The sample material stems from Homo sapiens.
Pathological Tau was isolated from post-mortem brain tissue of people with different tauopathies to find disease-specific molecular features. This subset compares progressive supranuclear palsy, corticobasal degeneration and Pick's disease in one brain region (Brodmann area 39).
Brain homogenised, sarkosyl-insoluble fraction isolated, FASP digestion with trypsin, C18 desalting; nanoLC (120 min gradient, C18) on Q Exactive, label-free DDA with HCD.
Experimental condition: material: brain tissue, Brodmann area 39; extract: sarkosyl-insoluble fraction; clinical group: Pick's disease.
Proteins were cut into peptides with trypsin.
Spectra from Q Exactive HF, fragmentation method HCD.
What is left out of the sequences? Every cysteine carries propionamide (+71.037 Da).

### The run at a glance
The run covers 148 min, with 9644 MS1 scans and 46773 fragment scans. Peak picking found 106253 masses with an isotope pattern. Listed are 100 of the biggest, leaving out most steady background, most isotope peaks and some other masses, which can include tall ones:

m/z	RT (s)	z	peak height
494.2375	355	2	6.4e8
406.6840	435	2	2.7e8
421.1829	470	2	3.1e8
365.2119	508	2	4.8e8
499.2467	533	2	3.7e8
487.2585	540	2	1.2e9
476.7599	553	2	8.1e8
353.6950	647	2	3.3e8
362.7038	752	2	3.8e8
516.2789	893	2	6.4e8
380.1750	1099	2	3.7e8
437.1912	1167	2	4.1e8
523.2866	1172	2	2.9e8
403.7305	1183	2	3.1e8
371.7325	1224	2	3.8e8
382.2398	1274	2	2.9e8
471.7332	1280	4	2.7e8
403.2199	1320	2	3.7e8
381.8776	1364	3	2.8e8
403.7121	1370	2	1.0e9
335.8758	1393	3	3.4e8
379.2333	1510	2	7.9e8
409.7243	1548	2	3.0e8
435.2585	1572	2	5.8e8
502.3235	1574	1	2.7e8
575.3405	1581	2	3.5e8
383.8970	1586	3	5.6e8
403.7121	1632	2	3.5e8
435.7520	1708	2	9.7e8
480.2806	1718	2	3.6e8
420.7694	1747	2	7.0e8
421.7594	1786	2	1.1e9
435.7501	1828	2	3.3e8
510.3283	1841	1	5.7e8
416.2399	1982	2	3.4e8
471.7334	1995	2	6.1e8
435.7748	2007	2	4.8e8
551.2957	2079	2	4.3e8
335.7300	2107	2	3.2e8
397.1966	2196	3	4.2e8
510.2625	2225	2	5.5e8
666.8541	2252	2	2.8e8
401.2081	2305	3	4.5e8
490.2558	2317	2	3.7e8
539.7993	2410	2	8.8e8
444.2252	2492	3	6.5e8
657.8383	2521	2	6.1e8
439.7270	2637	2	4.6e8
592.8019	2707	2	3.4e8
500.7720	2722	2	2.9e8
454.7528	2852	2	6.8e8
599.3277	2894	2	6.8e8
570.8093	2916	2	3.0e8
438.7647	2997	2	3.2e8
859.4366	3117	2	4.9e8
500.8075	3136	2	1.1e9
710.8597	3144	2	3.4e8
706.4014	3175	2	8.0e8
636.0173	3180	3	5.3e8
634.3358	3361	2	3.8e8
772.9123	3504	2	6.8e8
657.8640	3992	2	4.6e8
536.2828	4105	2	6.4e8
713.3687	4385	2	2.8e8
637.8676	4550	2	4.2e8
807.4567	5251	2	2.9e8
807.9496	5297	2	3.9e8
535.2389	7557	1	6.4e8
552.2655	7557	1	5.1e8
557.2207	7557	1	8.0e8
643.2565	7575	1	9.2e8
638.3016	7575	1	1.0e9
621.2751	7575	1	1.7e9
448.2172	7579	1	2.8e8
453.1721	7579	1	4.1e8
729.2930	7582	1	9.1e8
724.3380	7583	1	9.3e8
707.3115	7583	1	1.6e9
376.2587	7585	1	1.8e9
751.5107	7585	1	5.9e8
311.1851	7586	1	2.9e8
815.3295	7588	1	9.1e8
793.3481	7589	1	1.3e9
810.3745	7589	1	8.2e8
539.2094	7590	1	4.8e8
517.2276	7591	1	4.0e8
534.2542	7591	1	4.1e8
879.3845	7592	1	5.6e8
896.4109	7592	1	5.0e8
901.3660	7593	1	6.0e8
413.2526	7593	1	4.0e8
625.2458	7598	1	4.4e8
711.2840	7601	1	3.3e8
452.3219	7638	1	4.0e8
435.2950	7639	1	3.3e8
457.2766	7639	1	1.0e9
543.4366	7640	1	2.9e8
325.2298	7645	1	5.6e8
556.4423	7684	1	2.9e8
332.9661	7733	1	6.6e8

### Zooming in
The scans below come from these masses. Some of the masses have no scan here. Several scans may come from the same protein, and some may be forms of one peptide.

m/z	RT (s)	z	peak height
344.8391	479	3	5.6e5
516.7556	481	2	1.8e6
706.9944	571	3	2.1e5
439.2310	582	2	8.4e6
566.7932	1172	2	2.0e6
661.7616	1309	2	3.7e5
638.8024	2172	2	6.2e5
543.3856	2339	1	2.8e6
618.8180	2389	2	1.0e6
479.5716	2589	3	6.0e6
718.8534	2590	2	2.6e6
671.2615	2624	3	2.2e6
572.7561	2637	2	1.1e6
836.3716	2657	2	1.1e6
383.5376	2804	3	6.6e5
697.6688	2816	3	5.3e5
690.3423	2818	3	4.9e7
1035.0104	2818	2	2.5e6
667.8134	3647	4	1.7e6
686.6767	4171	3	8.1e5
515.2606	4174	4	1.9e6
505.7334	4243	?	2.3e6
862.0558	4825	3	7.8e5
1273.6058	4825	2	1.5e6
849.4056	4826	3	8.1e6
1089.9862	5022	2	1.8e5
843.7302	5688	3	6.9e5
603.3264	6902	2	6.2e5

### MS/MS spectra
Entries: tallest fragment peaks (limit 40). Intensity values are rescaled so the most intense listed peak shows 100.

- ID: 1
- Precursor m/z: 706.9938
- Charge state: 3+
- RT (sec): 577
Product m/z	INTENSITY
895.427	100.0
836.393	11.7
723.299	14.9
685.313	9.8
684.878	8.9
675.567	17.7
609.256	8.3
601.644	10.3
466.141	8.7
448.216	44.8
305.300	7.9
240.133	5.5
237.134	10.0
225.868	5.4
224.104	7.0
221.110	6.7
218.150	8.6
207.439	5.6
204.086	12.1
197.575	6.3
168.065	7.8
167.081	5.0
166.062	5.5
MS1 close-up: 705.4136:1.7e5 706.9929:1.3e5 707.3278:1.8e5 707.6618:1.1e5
Assignment: VHENENIGTTEPGEHQEAK - probable
Annotated peaks: {"y2": 218.150, "b2": 237.134, "y8^2+": 448.216, "b5": 609.256, "b6": 723.299, "b7": 836.393, "y8": 895.427}

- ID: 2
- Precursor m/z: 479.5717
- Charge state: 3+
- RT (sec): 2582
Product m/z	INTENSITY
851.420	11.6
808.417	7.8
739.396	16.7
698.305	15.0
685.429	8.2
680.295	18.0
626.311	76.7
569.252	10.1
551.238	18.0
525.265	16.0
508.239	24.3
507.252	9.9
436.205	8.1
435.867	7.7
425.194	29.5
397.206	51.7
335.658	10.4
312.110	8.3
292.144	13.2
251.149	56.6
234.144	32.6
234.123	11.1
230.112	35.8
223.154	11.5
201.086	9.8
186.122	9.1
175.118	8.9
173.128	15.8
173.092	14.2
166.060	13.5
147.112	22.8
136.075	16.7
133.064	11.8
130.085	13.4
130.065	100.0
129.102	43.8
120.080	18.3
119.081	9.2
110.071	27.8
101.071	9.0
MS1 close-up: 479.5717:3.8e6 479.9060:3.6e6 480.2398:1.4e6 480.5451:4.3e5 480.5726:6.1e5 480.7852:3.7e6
Assignment: LHCWSLTQYSK - secure
Annotated peaks: {"immonium Q": 101.071, "immonium H": 110.071, "y1-H2O": 129.102, "y1-NH3": 130.085, "immonium Y": 136.075, "y1": 147.112, "a2": 223.154, "internal-TQ": 230.112, "y2": 234.144, "b2": 251.149, "internal-HC": 312.110, "y3": 397.206, "b3": 425.194, "y4-H2O": 507.252, "y4-NH3": 508.239, "y4": 525.265, "y5": 626.311, "b5-H2O": 680.295, "b5": 698.305, "y6": 739.396, "y7-H2O": 808.417}

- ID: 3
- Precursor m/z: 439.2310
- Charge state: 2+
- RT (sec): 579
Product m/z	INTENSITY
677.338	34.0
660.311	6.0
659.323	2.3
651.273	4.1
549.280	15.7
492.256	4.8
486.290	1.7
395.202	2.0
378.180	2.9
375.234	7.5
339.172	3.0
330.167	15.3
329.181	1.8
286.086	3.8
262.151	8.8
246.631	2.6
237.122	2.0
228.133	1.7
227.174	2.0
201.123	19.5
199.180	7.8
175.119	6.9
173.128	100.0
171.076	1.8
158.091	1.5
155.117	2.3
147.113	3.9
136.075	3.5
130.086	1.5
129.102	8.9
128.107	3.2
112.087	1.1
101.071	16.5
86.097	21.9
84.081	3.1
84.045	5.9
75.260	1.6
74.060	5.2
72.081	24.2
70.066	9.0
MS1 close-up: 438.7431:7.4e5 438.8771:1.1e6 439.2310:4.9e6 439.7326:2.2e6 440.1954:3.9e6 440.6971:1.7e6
Assignment: TVQCLSR - secure
Annotated peaks: {"immonium V": 72.081, "a1": 74.060, "immonium Q-NH3": 84.045, "immonium L/I": 86.097, "immonium Q": 101.071, "immonium R-NH3": 112.087, "y1-NH3": 158.091, "a2": 173.128, "y1": 175.119, "b2": 201.123, "internal-VQ": 228.133, "y2": 262.151, "b3": 329.181, "y5-H2O^2+": 330.167, "y5^2+": 339.172, "y3": 375.234, "y4": 549.280, "y5-H2O": 659.323, "y5-NH3": 660.311, "y5": 677.338}

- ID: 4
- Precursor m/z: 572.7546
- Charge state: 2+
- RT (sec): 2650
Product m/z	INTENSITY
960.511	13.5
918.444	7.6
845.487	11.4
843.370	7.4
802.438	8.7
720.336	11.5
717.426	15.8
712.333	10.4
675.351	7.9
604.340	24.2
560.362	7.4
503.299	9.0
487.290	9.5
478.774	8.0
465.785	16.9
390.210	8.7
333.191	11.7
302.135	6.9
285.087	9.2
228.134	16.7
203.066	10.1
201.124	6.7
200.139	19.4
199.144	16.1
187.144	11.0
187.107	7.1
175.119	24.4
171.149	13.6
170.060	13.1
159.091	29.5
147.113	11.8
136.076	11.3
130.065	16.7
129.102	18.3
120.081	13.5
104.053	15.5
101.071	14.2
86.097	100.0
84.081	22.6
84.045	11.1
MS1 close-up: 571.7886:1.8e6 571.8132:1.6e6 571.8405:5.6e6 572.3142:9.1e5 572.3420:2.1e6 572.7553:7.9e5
Assignment: SDVMYTDWK - secure
Annotated peaks: {"immonium K-NH3": 84.081, "immonium M": 104.053, "y1-H2O": 129.102, "immonium Y": 136.076, "y1": 147.113, "immonium W": 159.091, "b2": 203.066, "b3": 302.135, "y2": 333.191, "y5": 712.333, "y6": 843.370}

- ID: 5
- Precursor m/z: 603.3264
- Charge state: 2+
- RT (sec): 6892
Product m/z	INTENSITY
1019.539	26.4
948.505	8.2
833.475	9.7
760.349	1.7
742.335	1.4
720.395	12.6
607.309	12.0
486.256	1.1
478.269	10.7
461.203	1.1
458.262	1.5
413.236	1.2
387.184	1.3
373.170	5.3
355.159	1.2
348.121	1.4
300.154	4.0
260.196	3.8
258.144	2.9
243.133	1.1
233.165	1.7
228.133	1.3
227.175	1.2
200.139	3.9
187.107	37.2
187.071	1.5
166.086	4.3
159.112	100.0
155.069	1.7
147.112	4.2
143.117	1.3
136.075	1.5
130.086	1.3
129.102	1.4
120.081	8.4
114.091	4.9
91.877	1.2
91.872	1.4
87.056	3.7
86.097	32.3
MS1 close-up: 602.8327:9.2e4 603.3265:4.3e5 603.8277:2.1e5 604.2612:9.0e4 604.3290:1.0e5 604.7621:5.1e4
Assignment: KEDLLHHWK - secure
Annotated peaks: {"immonium L/I": 86.097, "y1-H2O": 129.102, "y1-NH3": 130.086, "y1": 147.112, "b2": 258.144, "b3-H2O": 355.159, "b3": 373.170, "a4": 458.262, "internal-HHW": 461.203, "b4": 486.256, "y4": 607.309, "y5": 720.395, "y6": 833.475, "y7": 948.505}

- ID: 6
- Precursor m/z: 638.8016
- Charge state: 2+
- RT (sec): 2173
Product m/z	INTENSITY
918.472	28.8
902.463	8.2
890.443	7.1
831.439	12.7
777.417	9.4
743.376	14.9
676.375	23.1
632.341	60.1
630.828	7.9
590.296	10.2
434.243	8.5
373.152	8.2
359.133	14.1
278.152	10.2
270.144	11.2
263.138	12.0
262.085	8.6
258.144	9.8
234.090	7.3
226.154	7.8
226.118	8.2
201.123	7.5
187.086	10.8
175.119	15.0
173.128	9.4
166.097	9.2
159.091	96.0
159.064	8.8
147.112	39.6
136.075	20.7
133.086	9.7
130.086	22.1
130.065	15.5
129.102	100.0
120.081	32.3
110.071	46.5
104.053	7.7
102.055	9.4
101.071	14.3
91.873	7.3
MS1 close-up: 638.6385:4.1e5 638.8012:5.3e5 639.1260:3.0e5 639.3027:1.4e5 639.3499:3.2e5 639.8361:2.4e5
Assignment: DGWSAQPTCIK - secure
Annotated peaks: {"immonium Q": 101.071, "y1-H2O": 129.102, "y1-NH3": 130.086, "y1": 147.112, "immonium W": 159.091, "b3": 359.133, "internal-PTC": 373.152, "y3": 434.243, "y5": 632.341, "y6-NH3": 743.376, "y7": 831.439, "y8": 918.472}

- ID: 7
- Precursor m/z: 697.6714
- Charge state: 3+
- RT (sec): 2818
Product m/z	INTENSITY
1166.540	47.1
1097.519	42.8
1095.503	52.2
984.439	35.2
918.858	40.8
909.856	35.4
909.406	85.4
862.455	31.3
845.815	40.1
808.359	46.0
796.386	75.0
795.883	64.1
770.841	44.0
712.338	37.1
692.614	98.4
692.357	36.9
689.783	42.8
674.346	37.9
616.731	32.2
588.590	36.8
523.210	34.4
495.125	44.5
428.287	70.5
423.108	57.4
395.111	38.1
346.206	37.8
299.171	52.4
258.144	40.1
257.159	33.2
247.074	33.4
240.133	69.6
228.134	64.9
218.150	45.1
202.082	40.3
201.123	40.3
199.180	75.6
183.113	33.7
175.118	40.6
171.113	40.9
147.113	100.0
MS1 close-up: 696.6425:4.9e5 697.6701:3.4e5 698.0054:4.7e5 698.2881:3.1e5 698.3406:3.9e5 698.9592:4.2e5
Assignment: LGQSDPAPLQHQMDIYQK plus a sodium ion in place of a proton (+21.982 Da), site not determined - uncertain
Annotated peaks: {"y1": 147.113, "b2": 171.113, "y2-H2O": 257.159, "y2-NH3": 258.144, "b3": 299.171, "b14^2+": 770.841, "y13^2+": 795.883, "y13^2+ 13C": 796.386}

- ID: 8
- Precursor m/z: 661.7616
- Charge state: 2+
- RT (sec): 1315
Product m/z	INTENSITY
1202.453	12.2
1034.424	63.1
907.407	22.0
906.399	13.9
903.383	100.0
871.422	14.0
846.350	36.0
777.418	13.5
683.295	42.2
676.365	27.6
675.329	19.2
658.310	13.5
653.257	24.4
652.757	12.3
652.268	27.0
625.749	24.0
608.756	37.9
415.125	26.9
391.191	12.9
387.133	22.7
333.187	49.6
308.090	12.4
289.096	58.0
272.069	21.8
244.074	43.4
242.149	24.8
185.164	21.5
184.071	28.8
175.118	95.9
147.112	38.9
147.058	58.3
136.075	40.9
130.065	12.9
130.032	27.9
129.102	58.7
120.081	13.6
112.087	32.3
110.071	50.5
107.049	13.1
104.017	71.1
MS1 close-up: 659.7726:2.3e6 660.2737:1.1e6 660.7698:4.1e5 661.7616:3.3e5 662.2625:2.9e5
Assignment: CNMGYEYSER - secure
Annotated peaks: {"immonium R-NH3": 112.087, "immonium Y": 136.075, "a1": 147.058, "y1": 175.118, "b2-NH3": 272.069, "b2": 289.096, "y3": 391.191, "precursor-H2O^2+": 652.757, "y5": 683.295, "y6": 846.350, "y7": 903.383, "y8": 1034.424}

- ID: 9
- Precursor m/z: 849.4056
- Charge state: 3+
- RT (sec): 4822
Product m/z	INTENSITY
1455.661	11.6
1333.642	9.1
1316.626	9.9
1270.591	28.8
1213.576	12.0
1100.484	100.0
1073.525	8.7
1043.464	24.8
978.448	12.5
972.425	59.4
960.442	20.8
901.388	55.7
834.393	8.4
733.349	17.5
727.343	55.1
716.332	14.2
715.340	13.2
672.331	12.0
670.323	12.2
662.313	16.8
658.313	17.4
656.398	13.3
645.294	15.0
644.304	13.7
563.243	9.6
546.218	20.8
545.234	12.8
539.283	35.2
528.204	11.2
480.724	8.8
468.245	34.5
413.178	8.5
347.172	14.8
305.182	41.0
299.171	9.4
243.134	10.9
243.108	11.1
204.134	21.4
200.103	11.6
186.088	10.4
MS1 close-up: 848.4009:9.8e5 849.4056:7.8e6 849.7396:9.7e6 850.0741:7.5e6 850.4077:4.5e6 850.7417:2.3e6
Assignment: QAFTDVATGSLGQGLGAACGMAYTGK - secure
Annotated peaks: {"internal-GQ": 186.088, "b2": 200.103, "y2": 204.134, "internal-GQG": 243.108, "internal-LGQ": 299.171, "y3": 305.182, "b3": 347.172, "y4": 468.245, "y5": 539.283, "b5-H2O": 545.234, "b5-NH3": 546.218, "b5": 563.243, "b6-H2O": 644.304, "b6": 662.313, "y6": 670.323, "b7-H2O": 715.340, "y7": 727.343, "b7": 733.349, "b8": 834.393, "y8": 901.388, "b10-H2O": 960.442, "y9": 972.425, "b10": 978.448, "y10": 1043.464, "b11-H2O": 1073.525, "y11": 1100.484, "y12": 1213.576, "y13": 1270.591, "b14": 1333.642, "y15": 1455.661}

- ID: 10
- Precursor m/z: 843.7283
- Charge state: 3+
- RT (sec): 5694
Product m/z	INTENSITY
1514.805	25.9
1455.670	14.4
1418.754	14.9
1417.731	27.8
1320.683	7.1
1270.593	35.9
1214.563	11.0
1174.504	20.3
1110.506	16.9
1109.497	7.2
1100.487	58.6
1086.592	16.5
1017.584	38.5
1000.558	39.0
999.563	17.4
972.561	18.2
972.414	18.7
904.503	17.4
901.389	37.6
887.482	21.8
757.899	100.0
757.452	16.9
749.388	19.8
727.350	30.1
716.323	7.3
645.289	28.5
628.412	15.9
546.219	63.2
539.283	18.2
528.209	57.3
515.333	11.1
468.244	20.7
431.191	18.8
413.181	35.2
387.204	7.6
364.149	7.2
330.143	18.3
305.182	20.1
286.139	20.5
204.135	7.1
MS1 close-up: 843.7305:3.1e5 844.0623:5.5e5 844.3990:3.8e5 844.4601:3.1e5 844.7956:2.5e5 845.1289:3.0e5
Compared with scan 9, this peptide measures about 17.03 Da lighter. The peaks in common include that scan's y4, y5, y7, y8, y9, y11, y13 and y15. Shifted by that mass: that scan's b3 to 330.143, b5 to 546.219, b6 to 645.289, b7 to 716.323.
Assignment: [-17.0265]-QAFTDVATGSLGQGLGAACGMAYTGK - secure
Annotated peaks: {"y2": 204.135, "internal-DVA": 286.139, "y3": 305.182, "b3": 330.143, "internal-FTD": 364.149, "b4-H2O": 413.181, "b4": 431.191, "y4": 468.244, "b5-H2O": 528.209, "y5": 539.283, "b5": 546.219, "b6": 645.289, "b7": 716.323, "y7": 727.350, "y8": 901.389, "y9": 972.414, "y11": 1100.487, "y13": 1270.593, "y15": 1455.670}
Apparently also in the isolation window: QQLNIHGLLPPSFNSQEIQVLR, charge 3, m/z 844.46; its peaks: y4 515.333, y5 628.412, y6 757.452, b8 904.503, b9 1017.584, y9 1086.592, y11 1320.683

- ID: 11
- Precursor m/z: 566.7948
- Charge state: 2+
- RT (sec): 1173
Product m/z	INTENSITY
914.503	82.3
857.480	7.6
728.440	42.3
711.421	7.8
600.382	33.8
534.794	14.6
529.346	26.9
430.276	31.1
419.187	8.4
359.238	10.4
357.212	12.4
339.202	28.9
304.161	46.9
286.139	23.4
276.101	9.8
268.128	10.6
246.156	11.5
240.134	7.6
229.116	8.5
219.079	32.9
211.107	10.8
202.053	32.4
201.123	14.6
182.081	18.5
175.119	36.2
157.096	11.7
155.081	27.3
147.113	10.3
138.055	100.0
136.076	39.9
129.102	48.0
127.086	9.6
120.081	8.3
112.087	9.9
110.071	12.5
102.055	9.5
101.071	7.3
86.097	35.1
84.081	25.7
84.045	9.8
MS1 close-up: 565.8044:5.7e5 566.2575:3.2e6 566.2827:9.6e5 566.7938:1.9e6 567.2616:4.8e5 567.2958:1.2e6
Assignment: AM[+15.9949]GEQAVALAR - secure
Annotated peaks: {"immonium E-H2O": 84.045, "immonium L/I": 86.097, "immonium Q": 101.071, "immonium E": 102.055, "immonium R-NH3": 112.087, "b2-CH4SO": 155.081, "y1": 175.119, "b2": 219.079, "y2": 246.156, "b3": 276.101, "y3": 359.238, "y4": 430.276, "y5": 529.346, "precursor-CH4SO^2+": 534.794, "y6": 600.382, "y7-NH3": 711.421, "y7": 728.440, "y8": 857.480, "y9": 914.503}

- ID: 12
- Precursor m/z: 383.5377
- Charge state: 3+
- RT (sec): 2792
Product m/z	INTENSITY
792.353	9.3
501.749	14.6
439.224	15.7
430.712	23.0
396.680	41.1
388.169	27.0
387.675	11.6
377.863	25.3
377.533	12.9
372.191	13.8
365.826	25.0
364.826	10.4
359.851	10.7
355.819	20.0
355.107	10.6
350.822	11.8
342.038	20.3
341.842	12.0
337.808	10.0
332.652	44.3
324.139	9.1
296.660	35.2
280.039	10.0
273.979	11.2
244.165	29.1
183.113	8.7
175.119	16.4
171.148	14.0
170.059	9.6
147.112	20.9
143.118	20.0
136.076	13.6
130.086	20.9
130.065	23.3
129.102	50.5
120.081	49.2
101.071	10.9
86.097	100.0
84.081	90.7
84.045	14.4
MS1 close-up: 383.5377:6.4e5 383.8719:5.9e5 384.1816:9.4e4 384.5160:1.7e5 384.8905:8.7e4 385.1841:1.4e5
Assignment: QVLLGDQIPK, carrying a calcium ion in place of two protons (+37.947 Da) at an undetermined site - uncertain
Annotated peaks: {"immonium Q-NH3": 84.045, "immonium K-NH3": 84.081, "immonium L/I": 86.097, "a1": 101.071, "y1-H2O": 129.102, "y1-NH3": 130.086, "y1": 147.112, "y2": 244.165, "precursor-H2O^3+": 377.533, "precursor-NH3^3+": 377.863, "b7": 792.353}

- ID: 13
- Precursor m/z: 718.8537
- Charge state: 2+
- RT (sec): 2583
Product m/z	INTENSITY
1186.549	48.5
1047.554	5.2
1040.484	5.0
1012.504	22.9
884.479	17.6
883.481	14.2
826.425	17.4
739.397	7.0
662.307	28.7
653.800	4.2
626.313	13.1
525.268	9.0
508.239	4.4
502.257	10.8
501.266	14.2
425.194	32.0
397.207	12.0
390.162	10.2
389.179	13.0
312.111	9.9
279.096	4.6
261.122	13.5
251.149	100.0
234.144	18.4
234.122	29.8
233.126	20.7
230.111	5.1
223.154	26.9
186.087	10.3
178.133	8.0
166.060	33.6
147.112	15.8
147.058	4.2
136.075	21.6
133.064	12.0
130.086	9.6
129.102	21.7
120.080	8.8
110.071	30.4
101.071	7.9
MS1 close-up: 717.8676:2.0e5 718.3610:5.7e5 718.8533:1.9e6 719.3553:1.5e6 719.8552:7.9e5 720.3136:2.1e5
Same neutral mass as scan 2, at another charge and at about the same time. Recurring here: scan 2's b2, b3, y1, y2, y3, y4, y5 and y6.
Assignment: LHCWSLTQYSK - secure
Annotated peaks: {"immonium Q": 101.071, "immonium H": 110.071, "y1-H2O": 129.102, "y1-NH3": 130.086, "immonium Y": 136.075, "y1": 147.112, "a2": 223.154, "internal-TQ": 230.111, "y2": 234.144, "b2": 251.149, "internal-HC": 312.111, "y3": 397.207, "b3": 425.194, "y4-NH3": 508.239, "y4": 525.268, "y5": 626.313, "y10-NH3^2+": 653.800, "y10^2+": 662.307, "y6": 739.397, "y7": 826.425, "y8": 1012.504, "b8": 1040.484, "y9": 1186.549}

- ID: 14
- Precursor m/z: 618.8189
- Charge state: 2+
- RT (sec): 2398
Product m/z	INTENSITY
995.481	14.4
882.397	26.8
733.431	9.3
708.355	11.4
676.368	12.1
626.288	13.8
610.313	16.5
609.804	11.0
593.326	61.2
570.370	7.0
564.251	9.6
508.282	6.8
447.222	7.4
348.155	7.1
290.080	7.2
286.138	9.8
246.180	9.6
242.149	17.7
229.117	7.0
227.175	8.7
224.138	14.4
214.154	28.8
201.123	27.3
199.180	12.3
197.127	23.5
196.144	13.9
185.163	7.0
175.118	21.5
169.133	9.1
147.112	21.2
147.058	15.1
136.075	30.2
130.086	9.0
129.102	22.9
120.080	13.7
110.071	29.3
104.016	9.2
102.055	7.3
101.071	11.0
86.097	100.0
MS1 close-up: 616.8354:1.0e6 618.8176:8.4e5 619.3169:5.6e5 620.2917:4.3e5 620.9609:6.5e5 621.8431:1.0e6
Assignment: QLICDPSYVK - secure
Annotated peaks: {"immonium L/I": 86.097, "a1": 101.071, "y1-H2O": 129.102, "y1-NH3": 130.086, "immonium Y": 136.075, "y1": 147.112, "internal-LI-CO": 199.180, "a2": 214.154, "b2-H2O": 224.138, "internal-LI": 227.175, "b2": 242.149, "y2": 246.180, "internal-CD": 290.080, "internal-PSY": 348.155, "internal-PSYV": 447.222, "y5": 593.326, "precursor-H2O^2+": 609.804, "b5-H2O": 626.288, "y6": 708.355, "y7": 882.397, "y8": 995.481}

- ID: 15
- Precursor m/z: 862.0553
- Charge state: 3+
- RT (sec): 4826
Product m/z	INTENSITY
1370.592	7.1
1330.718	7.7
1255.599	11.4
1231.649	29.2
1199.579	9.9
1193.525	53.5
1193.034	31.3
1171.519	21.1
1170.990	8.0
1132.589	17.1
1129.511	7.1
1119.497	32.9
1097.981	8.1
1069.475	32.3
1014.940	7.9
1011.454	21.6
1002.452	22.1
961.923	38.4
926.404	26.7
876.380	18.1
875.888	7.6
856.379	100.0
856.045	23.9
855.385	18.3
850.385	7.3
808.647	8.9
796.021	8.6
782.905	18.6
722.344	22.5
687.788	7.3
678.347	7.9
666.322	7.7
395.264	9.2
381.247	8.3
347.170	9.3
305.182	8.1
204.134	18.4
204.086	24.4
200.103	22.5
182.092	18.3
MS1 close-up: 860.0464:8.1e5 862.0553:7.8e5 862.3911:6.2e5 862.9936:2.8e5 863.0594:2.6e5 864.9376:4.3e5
Assignment: not identified

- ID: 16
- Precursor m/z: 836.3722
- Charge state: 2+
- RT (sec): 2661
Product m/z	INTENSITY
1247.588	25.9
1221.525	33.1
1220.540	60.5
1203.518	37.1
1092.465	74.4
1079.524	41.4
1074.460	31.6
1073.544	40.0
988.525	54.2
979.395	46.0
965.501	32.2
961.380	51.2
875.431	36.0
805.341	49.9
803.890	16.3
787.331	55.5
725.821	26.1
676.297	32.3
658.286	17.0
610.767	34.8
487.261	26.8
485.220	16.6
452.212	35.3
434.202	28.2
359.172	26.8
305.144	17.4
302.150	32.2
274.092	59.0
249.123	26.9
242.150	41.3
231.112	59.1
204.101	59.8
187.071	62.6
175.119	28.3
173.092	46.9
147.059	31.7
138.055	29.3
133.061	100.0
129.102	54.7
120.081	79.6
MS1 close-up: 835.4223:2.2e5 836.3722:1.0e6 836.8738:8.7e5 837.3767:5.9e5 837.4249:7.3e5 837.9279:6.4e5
Assignment: EGMTKEECLQFTAN - secure
Annotated peaks: {"immonium F": 120.081, "y1": 133.061, "internal-TA": 173.092, "b2": 187.071, "y2": 204.101, "internal-FT-H2O": 231.112, "internal-LQ": 242.150, "internal-FT": 249.123, "y3": 305.144, "y4-H2O": 434.202, "y4": 452.212, "b10^2+": 610.767, "b6-H2O": 658.286, "b6": 676.297, "b12-H2O^2+": 725.821, "b7-H2O": 787.331, "b7": 805.341, "b8-H2O": 961.380, "b8": 979.395, "b9-H2O": 1074.460, "b9": 1092.465, "b10-NH3": 1203.518, "b10": 1220.540}

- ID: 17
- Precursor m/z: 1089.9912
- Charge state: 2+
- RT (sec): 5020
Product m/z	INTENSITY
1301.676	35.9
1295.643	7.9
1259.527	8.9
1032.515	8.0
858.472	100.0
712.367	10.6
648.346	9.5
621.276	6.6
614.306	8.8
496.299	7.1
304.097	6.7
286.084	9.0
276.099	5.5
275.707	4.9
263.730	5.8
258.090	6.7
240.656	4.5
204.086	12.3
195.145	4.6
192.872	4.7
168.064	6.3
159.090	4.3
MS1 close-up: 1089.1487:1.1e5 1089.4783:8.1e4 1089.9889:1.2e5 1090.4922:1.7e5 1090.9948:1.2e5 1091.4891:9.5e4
Assignment: ECDTDGWTNDIPICEVVK - uncertain
Annotated peaks: {"immonium W": 159.090, "a2": 276.099, "b2-H2O": 286.084, "b2": 304.097, "y5": 648.346, "internal-PICEVV": 712.367, "y7": 858.472, "y11": 1301.676}

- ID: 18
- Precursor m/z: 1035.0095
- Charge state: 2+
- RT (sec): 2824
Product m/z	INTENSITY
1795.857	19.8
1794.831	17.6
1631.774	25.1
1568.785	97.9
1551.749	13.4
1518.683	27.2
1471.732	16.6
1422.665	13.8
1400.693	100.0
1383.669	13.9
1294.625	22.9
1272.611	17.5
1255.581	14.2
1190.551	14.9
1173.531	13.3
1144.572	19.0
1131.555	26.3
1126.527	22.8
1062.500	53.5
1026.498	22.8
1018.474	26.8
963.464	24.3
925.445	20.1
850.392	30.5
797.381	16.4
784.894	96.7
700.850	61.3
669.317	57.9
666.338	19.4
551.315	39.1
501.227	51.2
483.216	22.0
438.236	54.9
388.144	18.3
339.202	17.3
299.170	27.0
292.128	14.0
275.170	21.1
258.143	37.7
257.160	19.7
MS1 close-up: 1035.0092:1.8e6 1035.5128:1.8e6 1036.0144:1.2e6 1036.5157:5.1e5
Assignment: LGQSDPAPLQHQMDIYQK - secure
Annotated peaks: {"y2-H2O": 257.160, "y2-NH3": 258.143, "y2": 275.170, "internal-YQ": 292.128, "b3": 299.170, "internal-PLQ": 339.202, "internal-GQSD": 388.144, "y3": 438.236, "b5-H2O": 483.216, "b5": 501.227, "y4": 551.315, "y5": 666.338, "b7": 669.317, "y11^2+": 700.850, "y13^2+": 784.894, "y6": 797.381, "y7": 925.445, "precursor-NH3^2+": 1026.498, "y8": 1062.500, "b11": 1144.572, "y9-NH3": 1173.531, "y9": 1190.551, "y11-NH3": 1383.669, "y11": 1400.693, "y12": 1471.732, "b14": 1518.683, "y13-NH3": 1551.749, "y13": 1568.785, "b15": 1631.774, "b16": 1794.831}

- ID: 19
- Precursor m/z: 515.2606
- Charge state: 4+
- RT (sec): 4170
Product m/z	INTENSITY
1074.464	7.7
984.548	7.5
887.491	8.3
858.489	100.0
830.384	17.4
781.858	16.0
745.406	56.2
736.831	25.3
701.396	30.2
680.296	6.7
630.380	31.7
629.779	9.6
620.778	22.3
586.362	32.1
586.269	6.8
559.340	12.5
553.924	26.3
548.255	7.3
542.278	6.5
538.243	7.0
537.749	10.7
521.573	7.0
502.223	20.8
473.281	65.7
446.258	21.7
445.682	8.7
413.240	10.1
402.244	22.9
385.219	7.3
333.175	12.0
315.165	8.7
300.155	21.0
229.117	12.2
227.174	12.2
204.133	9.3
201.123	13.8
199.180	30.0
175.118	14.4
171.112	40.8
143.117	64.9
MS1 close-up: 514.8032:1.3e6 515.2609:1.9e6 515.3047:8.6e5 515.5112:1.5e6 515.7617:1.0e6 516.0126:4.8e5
Assignment: ILATPPQEDAPSVDIANIR and a calcium ion in place of two protons (+37.947 Da), position not fixed by the fragments - probable
Annotated peaks: {"y1": 175.118, "a2": 199.180, "b2": 227.174, "internal-DIA": 300.155, "y3-NH3": 385.219, "y3": 402.244, "y4": 473.281, "y5": 586.362, "y6": 701.396, "y14^2+": 781.858, "y15^2+": 830.384, "y8": 887.491, "y9": 984.548, "b10": 1074.464}

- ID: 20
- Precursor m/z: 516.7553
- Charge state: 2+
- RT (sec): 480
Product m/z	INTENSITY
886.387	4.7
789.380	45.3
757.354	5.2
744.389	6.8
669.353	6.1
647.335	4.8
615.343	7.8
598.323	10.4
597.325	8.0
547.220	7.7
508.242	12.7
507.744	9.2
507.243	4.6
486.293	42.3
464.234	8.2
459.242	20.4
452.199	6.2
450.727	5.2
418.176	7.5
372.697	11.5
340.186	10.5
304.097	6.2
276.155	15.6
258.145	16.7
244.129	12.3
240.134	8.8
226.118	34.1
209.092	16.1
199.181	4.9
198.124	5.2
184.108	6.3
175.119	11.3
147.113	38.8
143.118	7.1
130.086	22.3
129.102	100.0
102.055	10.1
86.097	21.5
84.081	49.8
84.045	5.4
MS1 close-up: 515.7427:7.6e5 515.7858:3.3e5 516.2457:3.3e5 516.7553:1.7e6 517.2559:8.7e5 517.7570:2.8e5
Assignment: DKCEPLEK - secure
Annotated peaks: {"immonium E-H2O": 84.045, "immonium K-NH3": 84.081, "immonium L/I": 86.097, "immonium E": 102.055, "y1-H2O": 129.102, "y1-NH3": 130.086, "y1": 147.113, "b2-H2O": 226.118, "b2": 244.129, "y2-H2O": 258.145, "y2": 276.155, "internal-CE": 304.097, "internal-EPL": 340.186, "b3": 418.176, "y7-NH3^2+": 450.727, "y7^2+": 459.242, "y4": 486.293, "precursor-NH3^2+": 508.242, "b4": 547.220, "y5-H2O": 597.325, "b6": 757.354, "y6": 789.380}

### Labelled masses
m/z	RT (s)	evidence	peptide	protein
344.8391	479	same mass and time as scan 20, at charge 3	DKCEPLEK	ORM2 (or a close relative)
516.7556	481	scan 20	DKCEPLEK	ORM2 (or a close relative)
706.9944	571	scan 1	VHENENIGTTEPGEHQEAK	SPARCL1
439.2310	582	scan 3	TVQCLSR	PCCA
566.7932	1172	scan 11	AM[+15.9949]GEQAVALAR	PCCA
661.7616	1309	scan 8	CNMGYEYSER	CFH
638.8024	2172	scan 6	DGWSAQPTCIK	CFH
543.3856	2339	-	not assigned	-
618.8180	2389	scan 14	QLICDPSYVK	GDI2
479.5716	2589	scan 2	LHCWSLTQYSK	GYG1
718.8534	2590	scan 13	LHCWSLTQYSK	GYG1
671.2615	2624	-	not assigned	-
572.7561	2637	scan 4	SDVMYTDWK	ORM2
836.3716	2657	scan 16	EGMTKEECLQFTAN	PSMB6
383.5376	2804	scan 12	QVLLGDQIPK and a calcium ion in place of two protons (+37.947 Da), position not fixed by the fragments (only a guess)	PSMB6, if the peptide is right
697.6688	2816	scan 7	LGQSDPAPLQHQMDIYQK plus a sodium ion in place of a proton (+21.982 Da), site not determined (only a guess)	TKT, if the peptide is right
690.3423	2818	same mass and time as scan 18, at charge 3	LGQSDPAPLQHQMDIYQK	TKT
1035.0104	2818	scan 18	LGQSDPAPLQHQMDIYQK	TKT
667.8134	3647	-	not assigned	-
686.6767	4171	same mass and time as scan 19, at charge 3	ILATPPQEDAPSVDIANIR + a calcium ion in place of two protons (+37.947 Da) (site open)	TKT
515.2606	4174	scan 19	ILATPPQEDAPSVDIANIR with a calcium ion in place of two protons (+37.947 Da); the site is not settled	TKT
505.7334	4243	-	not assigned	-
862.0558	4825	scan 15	not assigned	-
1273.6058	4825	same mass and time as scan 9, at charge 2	QAFTDVATGSLGQGLGAACGMAYTGK	TKT
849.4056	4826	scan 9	QAFTDVATGSLGQGLGAACGMAYTGK	TKT
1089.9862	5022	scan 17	ECDTDGWTNDIPICEVVK (uncertain)	CFH, if the peptide is right
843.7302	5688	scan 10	[-17.0265]-QAFTDVATGSLGQGLGAACGMAYTGK	TKT
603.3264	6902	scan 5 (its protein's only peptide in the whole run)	KEDLLHHWK	ZNF438 (rests on one peptide)

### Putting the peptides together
- Scans 3 and 11: 2 peptides of Propionyl-CoA carboxylase alpha chain, mitochondrial (PCCA, P05165). These scans cover residues 315-325 and 613-619 of its 728 residues.
- Scans 4 and 20: 2 peptides of Alpha-1-acid glycoprotein 2 (ORM2, P19652). These scans cover residues 171-179 and 181-188 of its 201 residues. 1 of the peptides could also come from a close relative.
- Scans 6 and 8: 2 peptides of Complement factor H (CFH, P08603). These scans cover residues 237-246 and 497-507 of its 1231 residues. Scan 17 may belong here too.
- Scans 9, 10, 18 and 19: 3 peptides of Transketolase (TKT, P29401). These scans cover residues 115-140, 187-204 and 284-302 of its 623 residues. Scan 7 may belong here too.